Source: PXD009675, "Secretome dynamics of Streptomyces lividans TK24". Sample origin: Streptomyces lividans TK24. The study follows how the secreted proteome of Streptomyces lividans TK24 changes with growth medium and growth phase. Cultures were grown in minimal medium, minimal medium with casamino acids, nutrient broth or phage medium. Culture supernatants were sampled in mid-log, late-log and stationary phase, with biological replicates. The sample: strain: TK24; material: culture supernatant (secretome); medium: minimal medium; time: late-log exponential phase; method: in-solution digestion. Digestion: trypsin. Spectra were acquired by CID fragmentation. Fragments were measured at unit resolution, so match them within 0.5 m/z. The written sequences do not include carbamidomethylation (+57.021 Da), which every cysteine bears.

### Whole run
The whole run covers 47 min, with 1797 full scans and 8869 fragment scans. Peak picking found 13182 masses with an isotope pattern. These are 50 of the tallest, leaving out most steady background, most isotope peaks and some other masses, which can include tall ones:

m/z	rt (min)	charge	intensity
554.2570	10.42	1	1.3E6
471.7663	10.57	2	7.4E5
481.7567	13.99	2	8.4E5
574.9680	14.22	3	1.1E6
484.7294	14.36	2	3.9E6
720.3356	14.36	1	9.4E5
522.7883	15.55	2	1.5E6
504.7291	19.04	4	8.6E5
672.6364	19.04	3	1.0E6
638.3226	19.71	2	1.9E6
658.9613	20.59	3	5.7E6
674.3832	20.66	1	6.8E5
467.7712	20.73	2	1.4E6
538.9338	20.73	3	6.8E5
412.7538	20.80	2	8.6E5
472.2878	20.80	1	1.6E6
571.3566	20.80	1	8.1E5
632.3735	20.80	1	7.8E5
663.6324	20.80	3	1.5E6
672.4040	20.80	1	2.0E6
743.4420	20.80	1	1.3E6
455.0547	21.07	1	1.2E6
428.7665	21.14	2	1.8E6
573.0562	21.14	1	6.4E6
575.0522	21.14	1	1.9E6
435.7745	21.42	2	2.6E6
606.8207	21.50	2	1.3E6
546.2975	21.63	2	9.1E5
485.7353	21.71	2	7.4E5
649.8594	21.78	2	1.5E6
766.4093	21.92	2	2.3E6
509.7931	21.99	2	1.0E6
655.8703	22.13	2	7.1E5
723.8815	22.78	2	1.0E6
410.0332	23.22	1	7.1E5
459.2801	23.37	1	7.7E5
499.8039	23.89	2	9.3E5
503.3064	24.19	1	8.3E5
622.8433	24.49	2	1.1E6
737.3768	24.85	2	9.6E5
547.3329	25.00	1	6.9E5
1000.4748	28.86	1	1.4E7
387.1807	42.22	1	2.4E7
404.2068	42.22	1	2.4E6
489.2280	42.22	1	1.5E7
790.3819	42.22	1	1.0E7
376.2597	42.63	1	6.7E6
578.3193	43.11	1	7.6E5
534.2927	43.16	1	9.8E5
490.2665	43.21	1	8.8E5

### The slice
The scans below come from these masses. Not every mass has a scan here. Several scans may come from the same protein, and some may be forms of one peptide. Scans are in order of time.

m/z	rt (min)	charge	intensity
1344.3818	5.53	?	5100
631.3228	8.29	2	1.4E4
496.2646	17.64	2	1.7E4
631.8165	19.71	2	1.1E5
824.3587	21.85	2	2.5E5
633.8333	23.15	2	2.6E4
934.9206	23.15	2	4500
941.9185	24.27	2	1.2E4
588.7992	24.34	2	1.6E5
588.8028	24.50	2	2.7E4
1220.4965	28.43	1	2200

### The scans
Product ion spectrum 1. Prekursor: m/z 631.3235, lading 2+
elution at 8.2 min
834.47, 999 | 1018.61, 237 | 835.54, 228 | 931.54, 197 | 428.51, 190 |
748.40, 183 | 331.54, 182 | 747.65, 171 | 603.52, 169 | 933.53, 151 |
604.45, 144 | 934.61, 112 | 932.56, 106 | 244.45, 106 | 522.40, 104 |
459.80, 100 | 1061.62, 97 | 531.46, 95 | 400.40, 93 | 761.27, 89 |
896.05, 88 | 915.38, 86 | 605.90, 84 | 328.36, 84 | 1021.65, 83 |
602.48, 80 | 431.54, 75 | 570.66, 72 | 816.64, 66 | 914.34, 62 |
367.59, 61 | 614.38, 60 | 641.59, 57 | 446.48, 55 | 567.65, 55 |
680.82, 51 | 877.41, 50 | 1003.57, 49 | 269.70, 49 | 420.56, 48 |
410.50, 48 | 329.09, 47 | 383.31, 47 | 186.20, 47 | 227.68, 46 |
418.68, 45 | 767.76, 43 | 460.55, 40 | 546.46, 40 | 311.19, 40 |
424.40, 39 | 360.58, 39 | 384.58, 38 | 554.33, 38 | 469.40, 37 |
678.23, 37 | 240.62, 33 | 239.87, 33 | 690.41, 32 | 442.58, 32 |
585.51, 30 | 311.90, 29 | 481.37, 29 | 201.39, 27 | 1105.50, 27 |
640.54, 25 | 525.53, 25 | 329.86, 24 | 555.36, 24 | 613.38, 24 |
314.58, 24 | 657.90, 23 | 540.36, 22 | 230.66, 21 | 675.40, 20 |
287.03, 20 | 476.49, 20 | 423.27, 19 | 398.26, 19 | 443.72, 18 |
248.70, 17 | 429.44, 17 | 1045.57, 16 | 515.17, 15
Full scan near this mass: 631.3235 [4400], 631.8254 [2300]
Assignment: VTQVSGSGSGASPK 0.99
Peaks accounted for: b2+ 201.39 | y2+ 244.45 | b3-H2O+ 311.19 | y3+ 331.54 | a4+ 400.40 | b4-H2O+ 410.50 | b4+ 428.51 | b4+ isotope 429.44 | y12++ 531.46 | y6+ 546.46 | b6-H2O+ 554.33 | y7-H2O+ 585.51 | y7+ 603.52 | b7-H2O+ 641.59 | y8+ 690.41 | y9+ 747.65 | y10-H2O+ 816.64 | y10+ 834.47 | y10+ isotope 835.54 | b11+ 931.54 | b11+ isotope 932.56 | y11+ 933.53 | y11+ isotope 934.61 | b12+ 1018.61 | y12+ 1061.62

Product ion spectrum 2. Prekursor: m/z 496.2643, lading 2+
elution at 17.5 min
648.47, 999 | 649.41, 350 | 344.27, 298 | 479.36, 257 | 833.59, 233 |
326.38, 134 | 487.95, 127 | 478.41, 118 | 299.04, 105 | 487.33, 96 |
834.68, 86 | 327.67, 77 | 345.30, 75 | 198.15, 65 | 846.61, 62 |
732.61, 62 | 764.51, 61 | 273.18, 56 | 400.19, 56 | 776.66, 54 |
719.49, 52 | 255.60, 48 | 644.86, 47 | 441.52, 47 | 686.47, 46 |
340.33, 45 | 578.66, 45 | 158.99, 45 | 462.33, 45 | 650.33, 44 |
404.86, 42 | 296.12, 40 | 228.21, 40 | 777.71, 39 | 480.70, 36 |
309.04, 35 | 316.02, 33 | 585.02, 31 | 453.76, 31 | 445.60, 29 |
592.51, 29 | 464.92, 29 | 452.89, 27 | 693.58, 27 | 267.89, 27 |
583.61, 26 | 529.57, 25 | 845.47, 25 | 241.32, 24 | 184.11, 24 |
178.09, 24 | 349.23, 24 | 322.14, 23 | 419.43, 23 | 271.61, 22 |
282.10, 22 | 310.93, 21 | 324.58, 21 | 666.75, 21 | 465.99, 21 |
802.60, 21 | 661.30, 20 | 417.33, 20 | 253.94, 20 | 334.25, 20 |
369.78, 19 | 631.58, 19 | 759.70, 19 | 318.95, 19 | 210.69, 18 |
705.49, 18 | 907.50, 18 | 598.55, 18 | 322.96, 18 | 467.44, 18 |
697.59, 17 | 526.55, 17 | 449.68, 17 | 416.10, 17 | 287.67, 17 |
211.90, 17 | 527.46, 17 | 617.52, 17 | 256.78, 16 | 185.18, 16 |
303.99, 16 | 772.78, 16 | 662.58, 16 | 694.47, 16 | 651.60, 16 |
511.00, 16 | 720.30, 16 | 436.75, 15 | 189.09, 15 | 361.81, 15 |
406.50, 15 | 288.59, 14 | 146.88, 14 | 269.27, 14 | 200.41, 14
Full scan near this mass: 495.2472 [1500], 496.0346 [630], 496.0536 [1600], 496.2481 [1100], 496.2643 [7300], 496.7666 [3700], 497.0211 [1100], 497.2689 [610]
Assignment: ASGGAPYQLK 0.99
Peaks accounted for: b3-H2O+ 198.15 | b4+ 273.18 | b5-H2O+ 326.38 | b5+ 344.27 | precursor-H2O++ 487.33 | y5+ 648.47 | y5+ isotope 649.41 | y6+ 719.49 | y6+ isotope 720.30 | y8+ 833.59 | y8+ isotope 834.68 | b9+ 845.47

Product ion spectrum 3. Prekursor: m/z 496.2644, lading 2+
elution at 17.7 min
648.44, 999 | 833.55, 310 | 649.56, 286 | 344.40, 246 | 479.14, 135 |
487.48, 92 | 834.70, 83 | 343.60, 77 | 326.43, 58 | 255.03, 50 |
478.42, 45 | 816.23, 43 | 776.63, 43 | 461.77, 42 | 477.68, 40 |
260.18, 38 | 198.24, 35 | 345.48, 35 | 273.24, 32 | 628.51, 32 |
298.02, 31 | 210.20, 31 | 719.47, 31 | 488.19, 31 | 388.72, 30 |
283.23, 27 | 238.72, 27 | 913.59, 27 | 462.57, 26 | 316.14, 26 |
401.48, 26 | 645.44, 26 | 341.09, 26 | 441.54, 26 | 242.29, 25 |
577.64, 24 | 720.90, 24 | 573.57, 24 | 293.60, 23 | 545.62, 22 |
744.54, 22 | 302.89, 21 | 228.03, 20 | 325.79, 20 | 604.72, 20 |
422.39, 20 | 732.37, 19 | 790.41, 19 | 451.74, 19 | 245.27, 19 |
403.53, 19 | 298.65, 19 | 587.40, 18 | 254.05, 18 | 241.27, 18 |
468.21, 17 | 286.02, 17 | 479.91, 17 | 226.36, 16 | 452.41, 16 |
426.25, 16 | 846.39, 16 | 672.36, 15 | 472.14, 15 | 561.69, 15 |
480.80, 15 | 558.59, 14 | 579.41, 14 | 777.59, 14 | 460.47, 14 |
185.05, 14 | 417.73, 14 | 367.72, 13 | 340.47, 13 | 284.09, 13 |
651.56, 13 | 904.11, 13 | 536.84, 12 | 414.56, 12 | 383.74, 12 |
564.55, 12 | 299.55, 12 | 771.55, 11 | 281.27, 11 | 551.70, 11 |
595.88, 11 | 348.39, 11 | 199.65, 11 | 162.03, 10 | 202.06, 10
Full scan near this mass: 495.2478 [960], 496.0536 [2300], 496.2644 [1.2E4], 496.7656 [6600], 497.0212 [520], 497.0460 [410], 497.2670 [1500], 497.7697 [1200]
The same precursor as scan 2 and at about the same time. Shared peaks include scan 2's b4+, b5+, y5+, y6+ and y8+.
Assignment: ASGGAPYQLK 0.99
Peaks accounted for: b3-H2O+ 198.24 | y2-H2O+ 242.29 | y2+ 260.18 | b4+ 273.24 | b5+ 344.40 | precursor-H2O++ 487.48 | y5+ 648.44 | y5+ isotope 649.56 | y6+ 719.47 | y7+ 776.63 | y7+ isotope 777.59 | y8+ 833.55 | y8+ isotope 834.70

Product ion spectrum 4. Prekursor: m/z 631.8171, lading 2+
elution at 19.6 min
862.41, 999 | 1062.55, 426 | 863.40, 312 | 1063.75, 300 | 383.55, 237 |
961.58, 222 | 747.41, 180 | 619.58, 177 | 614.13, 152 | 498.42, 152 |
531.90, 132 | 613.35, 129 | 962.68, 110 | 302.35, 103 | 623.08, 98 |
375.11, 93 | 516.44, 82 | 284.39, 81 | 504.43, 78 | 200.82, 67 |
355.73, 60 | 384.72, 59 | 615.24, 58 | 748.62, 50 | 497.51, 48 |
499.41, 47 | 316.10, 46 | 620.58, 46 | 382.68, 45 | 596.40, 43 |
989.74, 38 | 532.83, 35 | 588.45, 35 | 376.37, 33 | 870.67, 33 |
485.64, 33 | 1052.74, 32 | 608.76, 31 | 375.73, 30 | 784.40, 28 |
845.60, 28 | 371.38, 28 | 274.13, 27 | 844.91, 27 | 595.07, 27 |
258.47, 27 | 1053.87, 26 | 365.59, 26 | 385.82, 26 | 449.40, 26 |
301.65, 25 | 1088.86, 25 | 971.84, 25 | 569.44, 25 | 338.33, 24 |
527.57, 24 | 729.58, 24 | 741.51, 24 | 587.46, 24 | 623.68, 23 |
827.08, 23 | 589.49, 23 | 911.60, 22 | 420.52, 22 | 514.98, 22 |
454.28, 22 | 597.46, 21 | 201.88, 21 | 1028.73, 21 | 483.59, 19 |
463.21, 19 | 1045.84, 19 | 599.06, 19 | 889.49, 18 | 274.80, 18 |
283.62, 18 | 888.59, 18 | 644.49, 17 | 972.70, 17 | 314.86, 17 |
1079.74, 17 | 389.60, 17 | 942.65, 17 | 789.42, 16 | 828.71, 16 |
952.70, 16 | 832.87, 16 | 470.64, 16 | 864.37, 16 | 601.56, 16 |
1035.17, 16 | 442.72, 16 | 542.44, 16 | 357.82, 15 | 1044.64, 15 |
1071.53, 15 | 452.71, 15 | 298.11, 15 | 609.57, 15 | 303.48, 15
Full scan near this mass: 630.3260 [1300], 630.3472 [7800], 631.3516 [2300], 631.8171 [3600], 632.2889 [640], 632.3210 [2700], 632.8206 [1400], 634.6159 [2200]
Assignment: SITVDQDETVR 0.99
Peaks accounted for: b3-H2O+ 284.39 | b3+ 302.35 | y3+ 375.11 | b4-H2O+ 383.55 | b4-H2O+ isotope 384.72 | b5-H2O+ 498.42 | b5-H2O+ isotope 499.41 | y4+ 504.43 | b5+ 516.44 | y9++ 531.90 | y5+ 619.58 | y5+ isotope 620.58 | precursor-H2O++ 623.08 | b7-H2O+ 741.51 | y6+ 747.41 | y7+ 862.41 | y7+ isotope 863.40 | y8+ 961.58 | y8+ isotope 962.68 | y9+ 1062.55

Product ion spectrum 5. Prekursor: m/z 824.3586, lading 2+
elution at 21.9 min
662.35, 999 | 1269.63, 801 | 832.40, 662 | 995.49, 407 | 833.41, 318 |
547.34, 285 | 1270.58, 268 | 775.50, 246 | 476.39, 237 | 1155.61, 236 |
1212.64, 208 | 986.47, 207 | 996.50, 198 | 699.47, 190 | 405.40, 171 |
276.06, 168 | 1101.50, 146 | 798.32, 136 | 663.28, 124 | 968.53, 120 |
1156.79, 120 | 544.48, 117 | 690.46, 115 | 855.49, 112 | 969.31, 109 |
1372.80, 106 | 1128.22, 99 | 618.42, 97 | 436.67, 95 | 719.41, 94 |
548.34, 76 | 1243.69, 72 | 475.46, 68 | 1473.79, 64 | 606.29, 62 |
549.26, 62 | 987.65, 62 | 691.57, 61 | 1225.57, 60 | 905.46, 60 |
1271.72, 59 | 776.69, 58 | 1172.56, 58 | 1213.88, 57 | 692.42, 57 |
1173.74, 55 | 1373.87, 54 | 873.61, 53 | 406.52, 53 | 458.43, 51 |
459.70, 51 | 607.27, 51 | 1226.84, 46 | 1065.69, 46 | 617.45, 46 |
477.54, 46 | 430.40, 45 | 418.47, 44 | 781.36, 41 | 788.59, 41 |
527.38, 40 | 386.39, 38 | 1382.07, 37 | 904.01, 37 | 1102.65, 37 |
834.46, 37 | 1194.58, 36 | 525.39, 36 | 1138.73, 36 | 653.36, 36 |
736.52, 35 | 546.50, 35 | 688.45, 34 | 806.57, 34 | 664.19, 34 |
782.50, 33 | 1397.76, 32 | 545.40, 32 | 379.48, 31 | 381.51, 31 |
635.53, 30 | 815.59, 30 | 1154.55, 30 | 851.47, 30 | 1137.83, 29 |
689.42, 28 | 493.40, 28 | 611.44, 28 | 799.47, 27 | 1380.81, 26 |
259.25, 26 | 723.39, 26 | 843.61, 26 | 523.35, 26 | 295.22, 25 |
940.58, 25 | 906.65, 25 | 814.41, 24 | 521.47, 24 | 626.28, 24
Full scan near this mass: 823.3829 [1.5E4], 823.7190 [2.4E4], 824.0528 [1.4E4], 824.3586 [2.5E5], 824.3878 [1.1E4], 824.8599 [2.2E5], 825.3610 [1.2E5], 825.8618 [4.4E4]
Assignment: SYQGGCYGIDAAETR 0.99
Peaks accounted for: y2-NH3+ 259.25 | y2+ 276.06 | y3+ 405.40 | y3+ isotope 406.52 | y4+ 476.39 | y4+ isotope 477.54 | b5+ 493.40 | y5+ 547.34 | y5+ isotope 548.34 | b6+ 653.36 | y6+ 662.35 | y6+ isotope 663.28 | y13-H2O++ 690.46 | y13++ 699.47 | y7+ 775.50 | y7+ isotope 776.69 | b7-H2O+ 798.32 | y8-H2O+ 814.41 | y8+ 832.40 | y8+ isotope 833.41 | b8-H2O+ 855.49 | b9-H2O+ 968.53 | b9+ 986.47 | b9+ isotope 987.65 | y9+ 995.49 | y9+ isotope 996.50 | b10+ 1101.50 | b10+ isotope 1102.65 | b11-H2O+ 1154.55 | y10+ 1155.61 | y10+ isotope 1156.79 | b11+ 1172.56 | y11-H2O+ 1194.58 | y11+ 1212.64 | b12-H2O+ 1225.57 | b12+ 1243.69 | y12+ 1269.63 | y12+ isotope 1270.58 | y13+ 1397.76 | b14+ 1473.79

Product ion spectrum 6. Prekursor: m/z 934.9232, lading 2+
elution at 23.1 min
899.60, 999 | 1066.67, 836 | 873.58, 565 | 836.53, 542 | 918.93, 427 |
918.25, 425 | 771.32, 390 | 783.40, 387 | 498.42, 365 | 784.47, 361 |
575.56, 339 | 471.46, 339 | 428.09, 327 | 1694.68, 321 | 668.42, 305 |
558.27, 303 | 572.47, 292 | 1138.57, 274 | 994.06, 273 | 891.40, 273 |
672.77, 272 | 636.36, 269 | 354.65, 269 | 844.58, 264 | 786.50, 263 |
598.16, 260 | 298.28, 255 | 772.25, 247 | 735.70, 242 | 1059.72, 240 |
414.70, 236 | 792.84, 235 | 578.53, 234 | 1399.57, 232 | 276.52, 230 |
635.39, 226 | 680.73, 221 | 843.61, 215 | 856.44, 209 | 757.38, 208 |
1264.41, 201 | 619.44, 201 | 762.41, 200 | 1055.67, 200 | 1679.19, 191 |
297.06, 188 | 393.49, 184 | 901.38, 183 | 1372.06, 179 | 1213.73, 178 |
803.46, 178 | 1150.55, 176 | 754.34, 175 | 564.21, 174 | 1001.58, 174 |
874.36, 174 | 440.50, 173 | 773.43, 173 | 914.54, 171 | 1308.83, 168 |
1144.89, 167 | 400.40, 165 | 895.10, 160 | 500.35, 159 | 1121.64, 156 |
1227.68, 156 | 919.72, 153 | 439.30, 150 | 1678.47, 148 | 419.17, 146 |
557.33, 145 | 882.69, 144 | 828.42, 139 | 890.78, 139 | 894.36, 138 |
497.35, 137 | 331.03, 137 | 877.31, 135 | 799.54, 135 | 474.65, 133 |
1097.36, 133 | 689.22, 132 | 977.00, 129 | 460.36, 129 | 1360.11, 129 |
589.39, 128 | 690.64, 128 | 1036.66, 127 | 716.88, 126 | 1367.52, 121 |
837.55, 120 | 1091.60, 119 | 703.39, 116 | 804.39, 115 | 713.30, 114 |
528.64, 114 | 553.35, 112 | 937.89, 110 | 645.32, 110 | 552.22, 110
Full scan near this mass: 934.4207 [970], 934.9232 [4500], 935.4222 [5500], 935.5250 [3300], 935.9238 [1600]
Assignment: GDLPDGTFETTQDM[Oxidation]AVR 0.65
Peaks accounted for: b5+ 498.42 | y5-H2O+ 589.39 | b8+ 803.46 | b8+ isotope 804.39 | y7+ 836.53 | y7+ isotope 837.55 | b9-H2O+ 914.54 | y9+ 1066.67 | y10+ 1213.73 | b16+ 1694.68

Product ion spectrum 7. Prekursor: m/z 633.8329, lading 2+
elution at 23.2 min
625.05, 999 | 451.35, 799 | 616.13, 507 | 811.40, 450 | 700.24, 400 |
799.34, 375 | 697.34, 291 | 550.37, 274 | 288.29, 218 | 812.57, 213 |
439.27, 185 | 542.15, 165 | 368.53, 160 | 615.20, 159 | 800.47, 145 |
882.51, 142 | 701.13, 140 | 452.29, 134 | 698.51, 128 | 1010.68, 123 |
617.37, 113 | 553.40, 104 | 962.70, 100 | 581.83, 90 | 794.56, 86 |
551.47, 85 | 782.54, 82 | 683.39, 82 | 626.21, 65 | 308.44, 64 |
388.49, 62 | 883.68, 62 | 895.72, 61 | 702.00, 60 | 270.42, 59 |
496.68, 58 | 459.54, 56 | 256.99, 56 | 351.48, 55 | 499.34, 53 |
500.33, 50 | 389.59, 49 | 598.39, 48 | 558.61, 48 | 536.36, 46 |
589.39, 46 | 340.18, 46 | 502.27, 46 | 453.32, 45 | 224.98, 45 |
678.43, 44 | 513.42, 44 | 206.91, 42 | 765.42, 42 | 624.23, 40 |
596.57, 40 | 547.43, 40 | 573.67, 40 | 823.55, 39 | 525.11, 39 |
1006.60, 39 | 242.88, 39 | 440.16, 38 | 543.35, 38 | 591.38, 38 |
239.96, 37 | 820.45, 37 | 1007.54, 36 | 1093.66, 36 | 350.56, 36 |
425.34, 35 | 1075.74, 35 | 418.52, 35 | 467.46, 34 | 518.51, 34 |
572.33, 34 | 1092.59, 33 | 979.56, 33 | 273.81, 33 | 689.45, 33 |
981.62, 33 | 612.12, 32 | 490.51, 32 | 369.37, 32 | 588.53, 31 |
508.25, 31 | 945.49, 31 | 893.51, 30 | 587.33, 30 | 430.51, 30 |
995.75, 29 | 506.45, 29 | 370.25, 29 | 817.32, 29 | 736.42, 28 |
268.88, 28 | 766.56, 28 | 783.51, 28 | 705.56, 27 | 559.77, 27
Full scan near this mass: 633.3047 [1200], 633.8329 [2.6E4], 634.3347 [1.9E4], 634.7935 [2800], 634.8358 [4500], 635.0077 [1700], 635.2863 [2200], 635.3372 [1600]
Assignment: QQQANFVYLR 0.99
Peaks accounted for: y2+ 288.29 | b4-NH3+ 439.27 | b4-NH3+ isotope 440.16 | y3+ 451.35 | y3+ isotope 452.29 | y4+ 550.37 | y4+ isotope 551.47 | b5-NH3+ 553.40 | precursor-H2O++ 625.05 | y5+ 697.34 | y5+ isotope 698.51 | b6-NH3+ 700.24 | b6-NH3+ isotope 701.13 | y6-NH3+ 794.56 | b7-NH3+ 799.34 | b7-NH3+ isotope 800.47 | y6+ 811.40 | y6+ isotope 812.57 | y7+ 882.51 | y7+ isotope 883.68 | b8+ 979.56 | y8+ 1010.68 | b9+ 1092.59

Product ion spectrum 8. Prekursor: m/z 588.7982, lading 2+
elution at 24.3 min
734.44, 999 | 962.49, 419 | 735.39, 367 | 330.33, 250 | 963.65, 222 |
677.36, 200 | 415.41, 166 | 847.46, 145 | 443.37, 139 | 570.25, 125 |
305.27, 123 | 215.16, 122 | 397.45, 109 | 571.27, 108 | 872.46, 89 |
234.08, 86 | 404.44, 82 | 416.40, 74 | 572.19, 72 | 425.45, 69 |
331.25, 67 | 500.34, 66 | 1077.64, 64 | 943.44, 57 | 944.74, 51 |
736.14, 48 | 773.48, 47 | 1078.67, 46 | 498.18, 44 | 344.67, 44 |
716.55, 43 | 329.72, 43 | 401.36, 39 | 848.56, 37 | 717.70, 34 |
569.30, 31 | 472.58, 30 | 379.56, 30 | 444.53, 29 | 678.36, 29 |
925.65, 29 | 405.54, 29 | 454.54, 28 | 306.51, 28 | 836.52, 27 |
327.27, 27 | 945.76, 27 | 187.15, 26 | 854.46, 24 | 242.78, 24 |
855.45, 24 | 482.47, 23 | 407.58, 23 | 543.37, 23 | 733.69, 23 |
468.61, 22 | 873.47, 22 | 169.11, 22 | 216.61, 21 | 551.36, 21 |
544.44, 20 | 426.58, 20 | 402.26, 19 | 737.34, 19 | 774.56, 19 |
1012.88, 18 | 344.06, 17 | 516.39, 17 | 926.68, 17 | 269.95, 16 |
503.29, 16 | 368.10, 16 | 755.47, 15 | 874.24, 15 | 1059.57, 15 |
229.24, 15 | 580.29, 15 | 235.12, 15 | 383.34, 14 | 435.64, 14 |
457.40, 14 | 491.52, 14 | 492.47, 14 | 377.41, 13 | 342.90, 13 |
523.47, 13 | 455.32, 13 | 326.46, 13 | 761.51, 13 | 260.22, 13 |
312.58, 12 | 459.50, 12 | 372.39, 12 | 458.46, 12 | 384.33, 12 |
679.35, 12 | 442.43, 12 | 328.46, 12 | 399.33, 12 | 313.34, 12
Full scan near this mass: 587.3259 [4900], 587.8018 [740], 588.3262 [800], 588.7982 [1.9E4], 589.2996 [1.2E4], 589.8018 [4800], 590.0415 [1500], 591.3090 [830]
Assignment: VDDLGSWVASK 0.99
Peaks accounted for: a2+ 187.15 | b2+ 215.16 | y2+ 234.08 | y3+ 305.27 | b3+ 330.33 | y4+ 404.44 | y4+ isotope 405.54 | a4+ or y8-H2O++ 415.41 | b4+ 443.37 | b4+ isotope 444.53 | b5+ 500.34 | b6-H2O+ 569.30 | y6+ 677.36 | y6+ isotope 678.36 | y7-H2O+ 716.55 | y7+ 734.44 | y7+ isotope 735.39 | b7+ 773.48 | b7+ isotope 774.56 | y8+ 847.46 | y8+ isotope 848.56 | b8-H2O+ 854.46 | b8+ 872.46 | b8+ isotope 873.47 | b9+ 943.44 | y9+ 962.49 | y9+ isotope 963.65 | y10+ 1077.64 | y10+ isotope 1078.67

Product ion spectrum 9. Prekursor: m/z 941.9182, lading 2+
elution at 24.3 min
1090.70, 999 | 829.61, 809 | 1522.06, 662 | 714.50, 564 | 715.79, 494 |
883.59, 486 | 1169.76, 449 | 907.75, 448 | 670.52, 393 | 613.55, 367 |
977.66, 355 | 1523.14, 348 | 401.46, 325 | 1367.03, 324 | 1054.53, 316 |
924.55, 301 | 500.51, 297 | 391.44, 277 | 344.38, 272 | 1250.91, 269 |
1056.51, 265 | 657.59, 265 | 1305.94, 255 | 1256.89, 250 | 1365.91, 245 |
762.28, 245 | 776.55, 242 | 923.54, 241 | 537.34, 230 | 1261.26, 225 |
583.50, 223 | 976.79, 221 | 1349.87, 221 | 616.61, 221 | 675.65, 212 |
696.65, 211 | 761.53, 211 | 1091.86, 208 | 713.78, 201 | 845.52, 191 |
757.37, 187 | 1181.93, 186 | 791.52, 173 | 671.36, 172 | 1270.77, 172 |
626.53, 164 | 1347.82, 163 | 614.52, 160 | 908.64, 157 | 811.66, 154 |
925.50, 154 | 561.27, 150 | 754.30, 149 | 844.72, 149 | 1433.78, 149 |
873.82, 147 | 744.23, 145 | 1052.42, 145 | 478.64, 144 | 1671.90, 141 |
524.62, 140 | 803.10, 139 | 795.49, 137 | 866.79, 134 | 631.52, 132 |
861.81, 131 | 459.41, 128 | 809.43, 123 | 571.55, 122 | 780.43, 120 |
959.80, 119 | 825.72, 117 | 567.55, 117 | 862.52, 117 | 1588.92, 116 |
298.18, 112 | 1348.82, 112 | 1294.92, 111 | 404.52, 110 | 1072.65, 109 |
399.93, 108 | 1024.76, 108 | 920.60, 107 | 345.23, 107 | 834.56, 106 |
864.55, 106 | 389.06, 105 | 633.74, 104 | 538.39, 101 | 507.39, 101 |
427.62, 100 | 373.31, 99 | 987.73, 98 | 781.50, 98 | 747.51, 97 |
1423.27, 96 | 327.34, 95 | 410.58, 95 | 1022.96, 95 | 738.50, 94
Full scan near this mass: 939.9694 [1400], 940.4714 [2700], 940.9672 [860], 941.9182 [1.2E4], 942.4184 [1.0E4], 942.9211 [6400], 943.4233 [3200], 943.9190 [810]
Assignment: TGANRITDFNCDGVEDV 0.99
Peaks accounted for: b4-NH3+ 327.34 | b4+ 344.38 | b5+ 500.51 | b6+ 613.55 | b6+ isotope 614.52 | b7-H2O+ 696.65 | b7+ 714.50 | b8-H2O+ 811.66 | b8+ 829.61 | b16++ 883.59 | y8+ 907.75 | y8+ isotope 908.64 | b9+ 976.79 | y9+ 1054.53 | b10-H2O+ 1072.65 | b10+ 1090.70 | b10+ isotope 1091.86 | y10+ 1169.76 | b11+ 1250.91 | y11+ 1270.77 | b12-H2O+ 1347.82 | b12+ 1365.91 | b14+ 1522.06 | b14+ isotope 1523.14

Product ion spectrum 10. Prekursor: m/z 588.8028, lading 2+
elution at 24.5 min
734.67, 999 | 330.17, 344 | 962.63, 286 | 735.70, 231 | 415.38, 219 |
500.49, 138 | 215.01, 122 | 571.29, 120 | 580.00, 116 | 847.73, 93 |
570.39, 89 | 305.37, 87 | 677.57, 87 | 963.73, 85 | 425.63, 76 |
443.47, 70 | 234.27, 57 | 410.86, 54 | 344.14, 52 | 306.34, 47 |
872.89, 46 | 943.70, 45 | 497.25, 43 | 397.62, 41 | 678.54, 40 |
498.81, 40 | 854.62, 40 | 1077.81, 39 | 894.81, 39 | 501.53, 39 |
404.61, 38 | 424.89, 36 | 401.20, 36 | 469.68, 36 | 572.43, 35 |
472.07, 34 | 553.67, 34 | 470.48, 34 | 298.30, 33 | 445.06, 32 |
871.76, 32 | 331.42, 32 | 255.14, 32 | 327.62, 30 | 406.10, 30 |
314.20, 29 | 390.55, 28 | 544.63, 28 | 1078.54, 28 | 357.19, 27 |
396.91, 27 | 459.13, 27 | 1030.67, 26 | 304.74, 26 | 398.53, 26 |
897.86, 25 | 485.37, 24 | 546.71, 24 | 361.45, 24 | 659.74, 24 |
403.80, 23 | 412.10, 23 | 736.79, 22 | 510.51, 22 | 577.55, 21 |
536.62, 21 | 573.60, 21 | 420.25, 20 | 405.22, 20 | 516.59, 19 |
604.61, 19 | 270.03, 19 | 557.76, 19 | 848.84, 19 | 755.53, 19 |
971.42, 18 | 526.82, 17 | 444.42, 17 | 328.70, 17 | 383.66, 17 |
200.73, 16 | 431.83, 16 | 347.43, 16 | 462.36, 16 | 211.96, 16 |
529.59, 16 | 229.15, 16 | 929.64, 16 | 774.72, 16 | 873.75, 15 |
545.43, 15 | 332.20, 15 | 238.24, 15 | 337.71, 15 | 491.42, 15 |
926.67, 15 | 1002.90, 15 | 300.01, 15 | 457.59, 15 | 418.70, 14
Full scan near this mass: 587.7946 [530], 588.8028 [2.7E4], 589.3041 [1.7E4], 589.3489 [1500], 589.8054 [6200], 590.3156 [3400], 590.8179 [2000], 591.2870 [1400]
The same precursor as scan 8 and at about the same time. Recurring here: that scan's y2+, y3+, y4+, y6+, y7+, y8+, y9+ and y10+.
Assignment: VDDLGSWVASK 0.90
Peaks accounted for: y2+ 234.27 | y3+ 305.37 | b3+ 330.17 | y4+ 404.61 | a4+ 415.38 | b4+ 443.47 | b4+ isotope 444.42 | b5+ 500.49 | b5+ isotope 501.53 | precursor-H2O++ 580.00 | y6+ 677.57 | y6+ isotope 678.54 | y7+ 734.67 | y7+ isotope 735.70 | y8+ 847.73 | y8+ isotope 848.84 | b8-H2O+ 854.62 | b9+ 943.70 | y9+ 962.63 | y9+ isotope 963.73 | b10+ 1030.67 | y10+ 1077.81

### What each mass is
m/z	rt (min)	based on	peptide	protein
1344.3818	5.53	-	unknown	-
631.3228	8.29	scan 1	VTQVSGSGSGASPK	Secreted protein (A0ABN4DU93)
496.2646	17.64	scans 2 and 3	ASGGAPYQLK	Secreted protein (A0ABN4DU93)
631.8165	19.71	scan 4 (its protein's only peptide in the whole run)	SITVDQDETVR	Lipoprotein (A0ABM5R288) (rests on one peptide)
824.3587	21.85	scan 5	SYQGGCYGIDAAETR	Esterase (A0ABN4DRQ2)
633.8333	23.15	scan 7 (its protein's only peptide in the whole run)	QQQANFVYLR	N-acetylmuramoyl-L-alanine amidase (A0ABN4DKQ7) (rests on one peptide)
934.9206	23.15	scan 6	GDLPDGTFETTQDM[Oxidation]AVR (uncertain)	Secreted protein (A0ABN4DU93), if the peptide is right
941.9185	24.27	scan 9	TGANRITDFNCDGVEDV	Esterase (A0ABN4DRQ2)
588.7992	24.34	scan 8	VDDLGSWVASK	Esterase (A0ABN4DRQ2)
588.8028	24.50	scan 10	VDDLGSWVASK	Esterase (A0ABN4DRQ2)
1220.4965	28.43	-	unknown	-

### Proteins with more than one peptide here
- Scans 1, 2 and 3: 2 peptides of Secreted protein (SLIV_15530, A0ABN4DU93). These scans cover residues 60-73 and 306-315 of its 355 residues. Scan 6 may belong here too.
- Scans 5, 8, 9 and 10: 3 peptides of Esterase (SLIV_07140, A0ABN4DRQ2). These scans cover residues 226-240 and 248-275 of its 743 residues.